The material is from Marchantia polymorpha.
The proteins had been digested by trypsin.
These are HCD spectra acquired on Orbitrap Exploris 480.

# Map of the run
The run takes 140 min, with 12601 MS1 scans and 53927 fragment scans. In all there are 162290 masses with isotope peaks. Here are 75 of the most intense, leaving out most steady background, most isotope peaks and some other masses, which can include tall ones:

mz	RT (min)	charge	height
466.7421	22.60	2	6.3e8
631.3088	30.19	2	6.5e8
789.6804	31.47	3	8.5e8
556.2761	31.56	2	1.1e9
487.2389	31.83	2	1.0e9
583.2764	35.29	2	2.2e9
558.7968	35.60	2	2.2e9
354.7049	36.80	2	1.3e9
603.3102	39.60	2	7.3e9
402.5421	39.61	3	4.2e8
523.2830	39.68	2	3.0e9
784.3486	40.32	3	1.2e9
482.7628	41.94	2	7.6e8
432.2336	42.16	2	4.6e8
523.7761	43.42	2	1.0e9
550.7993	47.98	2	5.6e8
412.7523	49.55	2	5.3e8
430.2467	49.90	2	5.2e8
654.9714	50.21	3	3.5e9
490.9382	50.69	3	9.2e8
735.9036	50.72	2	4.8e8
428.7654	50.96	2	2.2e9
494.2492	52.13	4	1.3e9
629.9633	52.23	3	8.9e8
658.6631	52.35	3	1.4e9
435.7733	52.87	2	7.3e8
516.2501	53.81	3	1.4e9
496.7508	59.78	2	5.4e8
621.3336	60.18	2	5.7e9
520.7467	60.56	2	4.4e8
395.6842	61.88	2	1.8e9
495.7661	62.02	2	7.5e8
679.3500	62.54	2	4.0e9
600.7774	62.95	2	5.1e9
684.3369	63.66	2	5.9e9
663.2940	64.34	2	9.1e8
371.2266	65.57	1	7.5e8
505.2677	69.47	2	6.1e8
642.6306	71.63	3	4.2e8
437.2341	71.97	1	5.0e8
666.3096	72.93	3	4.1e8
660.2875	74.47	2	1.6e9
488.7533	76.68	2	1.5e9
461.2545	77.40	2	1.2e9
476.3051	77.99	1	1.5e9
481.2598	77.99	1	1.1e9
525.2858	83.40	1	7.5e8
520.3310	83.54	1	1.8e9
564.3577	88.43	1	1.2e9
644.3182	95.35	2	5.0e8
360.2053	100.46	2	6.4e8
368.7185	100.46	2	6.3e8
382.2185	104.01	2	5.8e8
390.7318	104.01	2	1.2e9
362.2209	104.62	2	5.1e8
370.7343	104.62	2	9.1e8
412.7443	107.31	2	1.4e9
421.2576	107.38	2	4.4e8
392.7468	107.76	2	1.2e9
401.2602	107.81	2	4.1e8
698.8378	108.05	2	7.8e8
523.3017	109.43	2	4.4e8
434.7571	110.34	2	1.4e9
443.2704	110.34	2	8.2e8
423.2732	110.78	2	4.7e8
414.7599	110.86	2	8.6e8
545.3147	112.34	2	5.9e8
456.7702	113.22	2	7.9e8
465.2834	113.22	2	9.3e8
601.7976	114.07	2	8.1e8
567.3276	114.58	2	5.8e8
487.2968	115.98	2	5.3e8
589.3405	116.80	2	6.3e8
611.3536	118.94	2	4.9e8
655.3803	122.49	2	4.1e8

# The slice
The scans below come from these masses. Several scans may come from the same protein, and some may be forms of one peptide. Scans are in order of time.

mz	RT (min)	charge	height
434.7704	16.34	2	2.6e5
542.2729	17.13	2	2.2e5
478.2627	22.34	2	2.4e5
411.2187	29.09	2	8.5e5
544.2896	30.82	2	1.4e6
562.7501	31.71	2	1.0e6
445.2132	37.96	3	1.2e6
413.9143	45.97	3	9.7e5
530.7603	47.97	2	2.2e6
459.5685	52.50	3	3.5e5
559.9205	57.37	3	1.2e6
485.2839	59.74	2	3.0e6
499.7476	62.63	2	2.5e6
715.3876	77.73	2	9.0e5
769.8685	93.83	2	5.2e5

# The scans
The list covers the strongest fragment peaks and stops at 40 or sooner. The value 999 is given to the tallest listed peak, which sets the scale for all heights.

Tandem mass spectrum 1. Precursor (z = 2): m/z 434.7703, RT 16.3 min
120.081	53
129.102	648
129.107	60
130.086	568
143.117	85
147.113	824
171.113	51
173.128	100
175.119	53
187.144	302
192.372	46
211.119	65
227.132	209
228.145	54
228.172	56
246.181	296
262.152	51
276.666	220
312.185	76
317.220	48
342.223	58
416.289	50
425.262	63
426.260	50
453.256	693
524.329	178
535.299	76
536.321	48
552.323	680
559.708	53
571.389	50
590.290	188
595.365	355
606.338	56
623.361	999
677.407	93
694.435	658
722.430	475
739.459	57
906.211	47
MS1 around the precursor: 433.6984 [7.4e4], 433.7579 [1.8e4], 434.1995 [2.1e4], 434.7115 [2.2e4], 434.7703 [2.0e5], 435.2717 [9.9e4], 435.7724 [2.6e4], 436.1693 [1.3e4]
What it could be: {"RAPQVAVK": "high, 98%"}
Annotation: y1-H2O+ = 129.102, y1-NH3+ = 130.086, internal VA-CO = 143.117, y1+ = 147.113, internal VA = 171.113, b2-NH3+ = 211.119, b4++ = 227.132, b2+ = 228.145, y2-H2O+ = 228.172, y2+ = 246.181, b5++ = 276.666, b6++ = 312.185, y3+ = 317.220, y4+ = 416.289, a4+ = 425.262, p-NH3++ = 426.260, b4+ = 453.256, a5+ = 524.329, b5-NH3+ = 535.299, b5+ = 552.323, a6+ = 595.365, b6-NH3+ = 606.338, b6+ = 623.361, a7+ = 694.435, b7+ = 722.430

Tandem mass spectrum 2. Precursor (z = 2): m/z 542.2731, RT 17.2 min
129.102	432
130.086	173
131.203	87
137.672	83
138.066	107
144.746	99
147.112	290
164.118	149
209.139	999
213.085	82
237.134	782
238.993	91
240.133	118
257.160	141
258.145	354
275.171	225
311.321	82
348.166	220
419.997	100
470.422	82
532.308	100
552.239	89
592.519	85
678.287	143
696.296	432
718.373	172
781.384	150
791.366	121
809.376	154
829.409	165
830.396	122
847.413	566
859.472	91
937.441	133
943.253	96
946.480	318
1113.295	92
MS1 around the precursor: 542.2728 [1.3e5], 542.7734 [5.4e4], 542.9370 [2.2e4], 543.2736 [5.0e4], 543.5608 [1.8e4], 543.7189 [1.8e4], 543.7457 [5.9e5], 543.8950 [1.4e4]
What it could be: {"HVEGEGSLQK": "high, 99%"}
Annotation: y1-H2O+ = 129.102, y1-NH3+ = 130.086, y1+ = 147.112, a2+ = 209.139, b2+ = 237.134, y2-H2O+ = 257.160, y2-NH3+ = 258.145, y2+ = 275.171, b3-H2O+ = 348.166, y5+ = 532.308, b5+ = 552.239, b7-H2O+ = 678.287, b7+ = 696.296, y7+ = 718.373, a8+ = 781.384, b8-H2O+ = 791.366, b8+ = 809.376, y8-H2O+ = 829.409, y8-NH3+ = 830.396, y8+ = 847.413, b9+ = 937.441, y9+ = 946.480

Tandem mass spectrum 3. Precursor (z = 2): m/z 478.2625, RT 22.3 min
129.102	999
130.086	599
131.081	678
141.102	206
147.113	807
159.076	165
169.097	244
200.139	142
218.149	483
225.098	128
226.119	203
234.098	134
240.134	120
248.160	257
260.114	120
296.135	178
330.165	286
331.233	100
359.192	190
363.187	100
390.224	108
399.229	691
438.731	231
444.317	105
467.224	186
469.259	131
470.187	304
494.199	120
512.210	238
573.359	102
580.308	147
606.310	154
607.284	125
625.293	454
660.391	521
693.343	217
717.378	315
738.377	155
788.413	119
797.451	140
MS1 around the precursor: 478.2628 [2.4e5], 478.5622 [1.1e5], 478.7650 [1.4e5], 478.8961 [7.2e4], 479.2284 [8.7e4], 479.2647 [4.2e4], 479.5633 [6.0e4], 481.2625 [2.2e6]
What it could be: {"GTHSELLAK": "high, 99%"}
Annotation: y1-H2O+ = 129.102, y1-NH3+ = 130.086, a2+ = 131.081, y1+ = 147.113, b2+ = 159.076, y2-H2O+ = 200.139, y2+ = 218.149, internal HS = 225.098, b3+ = 296.135, internal SEL = 330.165, y3+ = 331.233, y7-H2O++ = 390.224, y7++ = 399.229, y4+ = 444.317, internal HSEL = 467.224, p-H2O++ = 469.259, b5-H2O+ = 494.199, b5+ = 512.210, y5+ = 573.359, b6-H2O+ = 607.284, b6+ = 625.293, y6+ = 660.391, b7+ = 738.377, y7+ = 797.451

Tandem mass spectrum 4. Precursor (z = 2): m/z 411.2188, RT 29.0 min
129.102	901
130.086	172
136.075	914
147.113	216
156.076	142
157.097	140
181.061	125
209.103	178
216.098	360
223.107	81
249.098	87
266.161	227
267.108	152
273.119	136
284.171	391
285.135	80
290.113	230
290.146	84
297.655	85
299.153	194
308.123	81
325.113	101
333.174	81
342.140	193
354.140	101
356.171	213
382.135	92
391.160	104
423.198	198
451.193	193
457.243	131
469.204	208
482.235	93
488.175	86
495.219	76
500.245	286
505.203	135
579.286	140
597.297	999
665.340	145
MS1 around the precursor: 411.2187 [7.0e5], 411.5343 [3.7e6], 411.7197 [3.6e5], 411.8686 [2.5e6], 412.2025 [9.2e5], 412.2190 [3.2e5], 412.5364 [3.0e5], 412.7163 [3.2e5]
What it could be: {"GVAHFYK": "fairly high, 95%"}
Annotation: a2+ = 129.102, y1-NH3+ = 130.086, imm(Y) = 136.075, y1+ = 147.113, b2+ = 157.097, y4++ = 297.655, y5++ = 333.174, internal AHF = 356.171, y3+ = 457.243, y5+ = 665.340

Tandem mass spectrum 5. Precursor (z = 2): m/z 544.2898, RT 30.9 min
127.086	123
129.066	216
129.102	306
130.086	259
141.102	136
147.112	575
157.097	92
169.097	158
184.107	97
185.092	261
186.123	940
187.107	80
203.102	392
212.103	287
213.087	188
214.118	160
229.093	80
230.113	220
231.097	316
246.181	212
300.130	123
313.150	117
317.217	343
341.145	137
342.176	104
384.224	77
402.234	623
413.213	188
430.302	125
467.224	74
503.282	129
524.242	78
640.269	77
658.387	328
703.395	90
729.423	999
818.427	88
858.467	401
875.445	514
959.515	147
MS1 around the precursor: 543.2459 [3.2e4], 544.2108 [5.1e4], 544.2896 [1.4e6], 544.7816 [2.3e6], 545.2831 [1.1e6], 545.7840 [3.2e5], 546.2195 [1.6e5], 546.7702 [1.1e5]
What it could be: {"GATEANNIAVK": "high, 99%"}
Annotation: b2+ = 129.066, y1-H2O+ = 129.102, y1-NH3+ = 130.086, y1+ = 147.112, internal TE-CO = 203.102, b3-H2O+ = 212.103, internal TE-H2O = 213.087, internal NN = 229.093, b3+ = 230.113, internal TE = 231.097, y2+ = 246.181, internal ANN = 300.130, y3+ = 317.217, b4-H2O+ = 341.145, internal NNI = 342.176, internal ANNI = 413.213, y4+ = 430.302, b7-H2O+ = 640.269, y6+ = 658.387, y7+ = 729.423, y8+ = 858.467, y9+ = 959.515

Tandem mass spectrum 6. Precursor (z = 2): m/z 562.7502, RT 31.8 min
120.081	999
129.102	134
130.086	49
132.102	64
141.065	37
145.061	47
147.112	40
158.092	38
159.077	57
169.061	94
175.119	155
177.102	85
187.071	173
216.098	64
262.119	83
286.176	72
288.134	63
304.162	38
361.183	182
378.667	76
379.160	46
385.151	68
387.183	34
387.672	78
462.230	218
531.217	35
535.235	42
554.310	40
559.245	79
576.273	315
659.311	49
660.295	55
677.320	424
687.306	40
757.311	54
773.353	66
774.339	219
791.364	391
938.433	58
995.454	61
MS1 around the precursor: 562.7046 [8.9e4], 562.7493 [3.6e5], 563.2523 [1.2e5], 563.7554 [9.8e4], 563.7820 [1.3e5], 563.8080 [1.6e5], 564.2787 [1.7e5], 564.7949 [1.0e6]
What it could be: {"EGFNTNTGER": "high, 99%"}
Annotation: imm(F) = 120.081, y1-NH3+ = 158.092, a2+ = 159.077, b2-H2O+ = 169.061, y1+ = 175.119, b2+ = 187.071, internal NT = 216.098, internal FN = 262.119, y2+ = 304.162, y3+ = 361.183, y7-H2O++ = 387.183, y7-NH3++ = 387.672, y4+ = 462.230, b5-H2O+ = 531.217, y5-NH3+ = 559.245, y5+ = 576.273, y6-H2O+ = 659.311, y6-NH3+ = 660.295, y6+ = 677.320, y7-H2O+ = 773.353, y7-NH3+ = 774.339, y7+ = 791.364, y8+ = 938.433, y9+ = 995.454

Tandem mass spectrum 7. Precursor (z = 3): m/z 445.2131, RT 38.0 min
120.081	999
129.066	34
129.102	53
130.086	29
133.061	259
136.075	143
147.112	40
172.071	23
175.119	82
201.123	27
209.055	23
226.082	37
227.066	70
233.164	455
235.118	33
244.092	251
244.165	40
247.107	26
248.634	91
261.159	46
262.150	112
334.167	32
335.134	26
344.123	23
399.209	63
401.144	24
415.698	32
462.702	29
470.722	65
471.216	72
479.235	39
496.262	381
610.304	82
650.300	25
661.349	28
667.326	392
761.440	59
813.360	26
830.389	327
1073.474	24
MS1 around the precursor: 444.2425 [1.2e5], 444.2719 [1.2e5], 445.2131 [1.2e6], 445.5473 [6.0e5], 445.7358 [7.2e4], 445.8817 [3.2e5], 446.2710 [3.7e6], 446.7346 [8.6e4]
What it could be: {"FIDQYGNPHSR": "high, 99%"}
Annotation: imm(F) = 120.081, imm(Y) = 136.075, internal GN = 172.071, y1+ = 175.119, a2+ = 233.164, internal PH = 235.118, internal DQ = 244.092, y4++ = 248.634, b2+ = 261.159, y2+ = 262.150, y6++ = 334.167, internal YGN = 335.134, y3+ = 399.209, y7++ = 415.698, y8-H2O++ = 470.722, y8-NH3++ = 471.216, y4-NH3+ = 479.235, y4+ = 496.262, y5+ = 610.304, y6-NH3+ = 650.300, y6+ = 667.326, y7-NH3+ = 813.360, y7+ = 830.389, y9+ = 1073.474

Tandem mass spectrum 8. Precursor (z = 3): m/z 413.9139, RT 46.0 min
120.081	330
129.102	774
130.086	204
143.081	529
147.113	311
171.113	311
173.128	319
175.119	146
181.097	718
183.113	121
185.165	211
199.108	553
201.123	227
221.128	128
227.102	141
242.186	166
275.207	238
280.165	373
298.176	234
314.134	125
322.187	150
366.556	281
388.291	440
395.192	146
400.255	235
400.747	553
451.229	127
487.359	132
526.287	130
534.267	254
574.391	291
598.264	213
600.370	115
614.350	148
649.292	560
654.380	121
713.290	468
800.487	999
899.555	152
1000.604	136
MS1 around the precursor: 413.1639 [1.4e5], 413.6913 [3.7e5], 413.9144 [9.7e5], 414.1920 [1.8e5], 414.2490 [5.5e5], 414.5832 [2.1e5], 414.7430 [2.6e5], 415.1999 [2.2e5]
What it could be: {"AAPTVPESVLKK": "high, 99%"}
Annotation: y1-H2O+ = 129.102, y1-NH3+ = 130.086, b2+ = 143.081, y1+ = 147.113, y2+ = 275.207, internal PTV-H2O = 280.165, internal PTV = 298.176, internal PES = 314.134, y10+++ = 366.556, y3+ = 388.291, y7++ = 400.747, y4+ = 487.359, internal PESVL = 526.287, y5+ = 574.391, internal PESVLK = 654.380, y7+ = 800.487, y8+ = 899.555, y9+ = 1000.604

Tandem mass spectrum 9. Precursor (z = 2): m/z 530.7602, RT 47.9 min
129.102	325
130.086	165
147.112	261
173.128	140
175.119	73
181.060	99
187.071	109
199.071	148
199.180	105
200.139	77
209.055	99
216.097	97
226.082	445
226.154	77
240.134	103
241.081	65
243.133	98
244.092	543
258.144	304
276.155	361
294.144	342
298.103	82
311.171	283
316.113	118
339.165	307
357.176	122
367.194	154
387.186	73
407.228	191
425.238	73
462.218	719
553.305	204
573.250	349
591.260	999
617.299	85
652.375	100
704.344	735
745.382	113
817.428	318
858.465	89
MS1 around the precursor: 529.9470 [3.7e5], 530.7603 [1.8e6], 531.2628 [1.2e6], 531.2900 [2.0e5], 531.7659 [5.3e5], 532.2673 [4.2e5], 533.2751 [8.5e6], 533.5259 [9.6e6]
What it could be: {"ENLLEGEEK": "high, 99%"}
Annotation: y1-H2O+ = 129.102, y1-NH3+ = 130.086, y1+ = 147.112, internal EG = 187.071, a2+ = 216.097, b2-H2O+ = 226.082, internal LE = 243.133, b2+ = 244.092, y2-H2O+ = 258.144, y2+ = 276.155, internal EGE-H2O = 298.103, internal EGE = 316.113, b3-H2O+ = 339.165, b3+ = 357.176, y3-H2O+ = 387.186, y4+ = 462.218, y5-H2O+ = 573.250, y5+ = 591.260, y6+ = 704.344, y7+ = 817.428

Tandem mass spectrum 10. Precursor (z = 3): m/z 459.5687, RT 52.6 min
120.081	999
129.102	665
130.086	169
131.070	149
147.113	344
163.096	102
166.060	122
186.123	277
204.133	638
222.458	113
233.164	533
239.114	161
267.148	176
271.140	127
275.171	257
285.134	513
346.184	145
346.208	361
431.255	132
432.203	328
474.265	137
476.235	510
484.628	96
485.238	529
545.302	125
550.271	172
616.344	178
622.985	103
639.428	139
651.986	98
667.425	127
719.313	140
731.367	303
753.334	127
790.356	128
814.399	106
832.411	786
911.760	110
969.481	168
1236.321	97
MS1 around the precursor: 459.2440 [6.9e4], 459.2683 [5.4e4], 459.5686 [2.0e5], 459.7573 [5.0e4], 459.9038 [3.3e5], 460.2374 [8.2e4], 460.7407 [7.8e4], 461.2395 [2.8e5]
What it could be: {"IFFHTDAAQAAGK": "high, 99%"}
Annotation: imm(F) = 120.081, y1-H2O+ = 129.102, y1-NH3+ = 130.086, y1+ = 147.113, y2-H2O+ = 186.123, y2+ = 204.133, a2+ = 233.164, internal HT = 239.114, internal AAQ = 271.140, y3+ = 275.171, internal FH = 285.134, y4+ = 346.208, internal FFH = 432.203, y5+ = 474.265, y10-H2O++ = 476.235, y10++ = 485.238, y6+ = 545.302, y7+ = 616.344, y8+ = 731.367, b7-H2O+ = 814.399, y10+ = 969.481

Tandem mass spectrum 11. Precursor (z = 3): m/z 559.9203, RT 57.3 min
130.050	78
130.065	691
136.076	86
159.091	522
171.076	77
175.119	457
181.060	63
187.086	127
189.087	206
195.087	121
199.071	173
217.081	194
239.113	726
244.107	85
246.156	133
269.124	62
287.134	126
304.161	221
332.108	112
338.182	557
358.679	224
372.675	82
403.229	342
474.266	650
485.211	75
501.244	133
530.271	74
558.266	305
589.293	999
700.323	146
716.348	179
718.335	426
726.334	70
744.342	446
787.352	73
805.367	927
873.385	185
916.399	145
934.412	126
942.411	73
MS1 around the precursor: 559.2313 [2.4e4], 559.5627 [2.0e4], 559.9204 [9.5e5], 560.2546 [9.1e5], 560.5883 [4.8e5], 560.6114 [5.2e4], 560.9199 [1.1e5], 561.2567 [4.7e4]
What it could be: {"THVYGWESEDAVER": "high, 99%"}
Annotation: imm(Y) = 136.076, imm(W) = 159.091, y1+ = 175.119, internal ES-CO = 189.087, internal ES-H2O = 199.071, internal ES = 217.081, b2+ = 239.113, internal GW = 244.107, y2-NH3+ = 287.134, y2+ = 304.161, internal SED = 332.108, b3+ = 338.182, b6++ = 372.675, y3+ = 403.229, y4+ = 474.266, b4+ = 501.244, a5+ = 530.271, b5+ = 558.266, y5+ = 589.293, y6-H2O+ = 700.323, a6+ = 716.348, y6+ = 718.335, b6-H2O+ = 726.334, b6+ = 744.342, y7-H2O+ = 787.352, y7+ = 805.367, b7+ = 873.385, y8-H2O+ = 916.399, y8+ = 934.412, b8-H2O+ = 942.411

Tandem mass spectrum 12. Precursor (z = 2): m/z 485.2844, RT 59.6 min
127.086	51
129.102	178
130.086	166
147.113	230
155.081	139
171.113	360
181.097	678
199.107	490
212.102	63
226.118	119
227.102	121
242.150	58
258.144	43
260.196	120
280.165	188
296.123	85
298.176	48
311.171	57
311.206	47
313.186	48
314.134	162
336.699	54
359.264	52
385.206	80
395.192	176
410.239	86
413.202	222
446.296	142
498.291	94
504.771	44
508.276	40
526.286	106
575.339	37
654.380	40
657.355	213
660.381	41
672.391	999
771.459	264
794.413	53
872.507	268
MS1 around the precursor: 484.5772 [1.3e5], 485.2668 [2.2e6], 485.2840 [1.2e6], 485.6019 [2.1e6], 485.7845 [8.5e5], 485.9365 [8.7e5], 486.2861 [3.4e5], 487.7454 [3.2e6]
What it could be: {"PTVPESVLK": "high, 99%"}
Annotation: y1-H2O+ = 129.102, y1-NH3+ = 130.086, y1+ = 147.113, a2+ = 171.113, b2-H2O+ = 181.097, b2+ = 199.107, internal PE = 227.102, y2+ = 260.196, b3-H2O+ = 280.165, internal PES-H2O = 296.123, b3+ = 298.176, internal PES = 314.134, y6++ = 336.699, y3+ = 359.264, internal VPES = 413.202, y4+ = 446.296, internal PESVL = 526.286, y5+ = 575.339, y6-H2O+ = 654.380, y6+ = 672.391, y7+ = 771.459, y8+ = 872.507

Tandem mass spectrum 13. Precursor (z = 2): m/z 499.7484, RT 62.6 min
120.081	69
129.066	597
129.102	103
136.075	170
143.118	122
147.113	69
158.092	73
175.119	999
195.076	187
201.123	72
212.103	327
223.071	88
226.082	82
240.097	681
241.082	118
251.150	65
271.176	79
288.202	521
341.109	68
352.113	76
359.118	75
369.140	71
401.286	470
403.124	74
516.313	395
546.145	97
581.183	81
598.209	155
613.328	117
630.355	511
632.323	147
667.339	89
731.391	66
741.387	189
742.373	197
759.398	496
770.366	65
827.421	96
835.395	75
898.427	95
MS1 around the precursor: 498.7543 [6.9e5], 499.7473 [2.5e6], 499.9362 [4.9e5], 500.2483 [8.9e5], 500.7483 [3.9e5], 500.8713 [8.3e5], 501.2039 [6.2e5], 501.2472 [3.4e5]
What it could be: {"[Gln->pyro-Glu]-QQENDLIR": "high, 99%"}
Annotation: y1-NH3+ = 158.092, y1+ = 175.119, a2+ = 212.103, b2-NH3+ = 223.071, b2+ = 240.097, y2-NH3+ = 271.176, y2+ = 288.202, internal END-H2O = 341.109, b3-NH3+ = 352.113, internal END = 359.118, b3+ = 369.140, y3+ = 401.286, y4+ = 516.313, b5-NH3+ = 581.183, b5+ = 598.209, y5-NH3+ = 613.328, y5+ = 630.355, y6-H2O+ = 741.387, y6-NH3+ = 742.373, y6+ = 759.398

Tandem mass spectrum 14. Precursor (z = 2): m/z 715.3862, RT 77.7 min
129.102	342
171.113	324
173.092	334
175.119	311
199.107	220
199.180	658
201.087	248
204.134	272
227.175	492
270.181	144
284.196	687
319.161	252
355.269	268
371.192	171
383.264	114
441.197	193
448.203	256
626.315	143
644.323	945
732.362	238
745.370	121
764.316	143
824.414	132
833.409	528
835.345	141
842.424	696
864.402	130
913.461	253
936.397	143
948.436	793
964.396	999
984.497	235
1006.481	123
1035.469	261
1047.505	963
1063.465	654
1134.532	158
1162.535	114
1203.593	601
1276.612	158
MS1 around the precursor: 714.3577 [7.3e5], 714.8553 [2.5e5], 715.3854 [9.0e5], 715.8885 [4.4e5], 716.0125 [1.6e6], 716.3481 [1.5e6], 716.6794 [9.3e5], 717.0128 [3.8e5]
What it could be: {"LLGVVDTSGANLDR": "high, 99%"}
Annotation: y1+ = 175.119, a2+ = 199.180, b2+ = 227.175, internal LGV = 270.181, b3+ = 284.196, a4+ = 355.269, internal GVVD = 371.192, b4+ = 383.264, y7+ = 732.362, y8+ = 833.409, y9+ = 948.436, y10+ = 1047.505, y12+ = 1203.593

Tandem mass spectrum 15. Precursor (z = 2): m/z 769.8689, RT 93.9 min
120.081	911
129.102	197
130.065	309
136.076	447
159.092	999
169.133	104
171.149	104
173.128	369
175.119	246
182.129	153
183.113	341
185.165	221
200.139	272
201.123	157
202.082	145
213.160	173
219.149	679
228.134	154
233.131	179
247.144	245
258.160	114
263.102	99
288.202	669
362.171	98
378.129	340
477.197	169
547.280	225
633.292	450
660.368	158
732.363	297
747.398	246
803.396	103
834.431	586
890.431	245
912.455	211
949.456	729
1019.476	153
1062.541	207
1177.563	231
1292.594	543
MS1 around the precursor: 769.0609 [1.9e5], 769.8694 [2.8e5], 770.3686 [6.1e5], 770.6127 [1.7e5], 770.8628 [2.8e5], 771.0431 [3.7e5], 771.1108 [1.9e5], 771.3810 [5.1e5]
What it could be: {"VFDDLDSSLGSDLR": "high, 99%"}
Annotation: imm(F) = 120.081, internal SL-CO = 173.128, y1+ = 175.119, internal SL-H2O = 183.113, internal SL = 201.123, a2+ = 219.149, b2+ = 247.144, internal FD = 263.102, y2+ = 288.202, b3+ = 362.171, internal FDD = 378.129, b4+ = 477.197, y5+ = 547.280, y6+ = 660.368, y7+ = 747.398, y8+ = 834.431, y9+ = 949.456, y10+ = 1062.541, y11+ = 1177.563, y12+ = 1292.594

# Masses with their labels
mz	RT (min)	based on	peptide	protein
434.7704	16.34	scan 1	RAPQVAVK	CP-type G domain-containing protein (A0AAF6BTU2)
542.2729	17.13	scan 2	HVEGEGSLQK	CP-type G domain-containing protein (A0AAF6BTU2)
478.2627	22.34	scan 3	GTHSELLAK	Uncharacterized protein (A0A176WKF0)
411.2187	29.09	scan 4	GVAHFYK	cysteine desulfurase (A0AAF6BT14)
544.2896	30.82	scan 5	GATEANNIAVK	cysteine desulfurase (A0AAF6BT14)
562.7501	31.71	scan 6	EGFNTNTGER	Uncharacterized protein (A0A176WKF0)
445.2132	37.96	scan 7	FIDQYGNPHSR	cysteine desulfurase (A0AAF6BT14)
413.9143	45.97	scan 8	AAPTVPESVLKK	Ribosomal protein L30 ferredoxin-like fold domain-containing protein (A0A176W789)
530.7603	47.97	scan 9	ENLLEGEEK	Uncharacterized protein (A0A176WKF0)
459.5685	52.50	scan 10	IFFHTDAAQAAGK	cysteine desulfurase (A0AAF6BT14)
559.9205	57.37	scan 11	THVYGWESEDAVER	cysteine desulfurase (A0AAF6BT14)
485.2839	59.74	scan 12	PTVPESVLK	Ribosomal protein L30 ferredoxin-like fold domain-containing protein (A0A176W789)
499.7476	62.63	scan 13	[Gln->pyro-Glu]-QQENDLIR	Ribosomal protein L30 ferredoxin-like fold domain-containing protein (A0A176W789)
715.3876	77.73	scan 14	LLGVVDTSGANLDR	CP-type G domain-containing protein (A0AAF6BTU2)
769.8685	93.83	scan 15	VFDDLDSSLGSDLR	CP-type G domain-containing protein (A0AAF6BTU2)

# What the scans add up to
- Scans 1, 2, 14 and 15: 4 peptides of CP-type G domain-containing protein (Mp_6g19500, A0AAF6BTU2). These scans cover residues 301-310, 321-328 and 597-624 of its 694 residues.
- Scans 3, 6 and 9: 3 peptides of Uncharacterized protein (AXG93_4689s1230, A0A176WKF0). These scans cover residues 22-30, 1225-1234 and 1317-1325 of its 1344 residues.
- Scans 4, 5, 7, 10 and 11: 5 peptides of cysteine desulfurase (Mp_6g17430, A0AAF6BT14). These scans cover residues 34-58, 79-96 and 180-192 of its 410 residues.
- Scans 8, 12 and 13: 3 peptides of Ribosomal protein L30 ferredoxin-like fold domain-containing protein (AXG93_4492s1460, A0A176W789). These scans cover residues 7-18 and 60-67 of its 245 residues.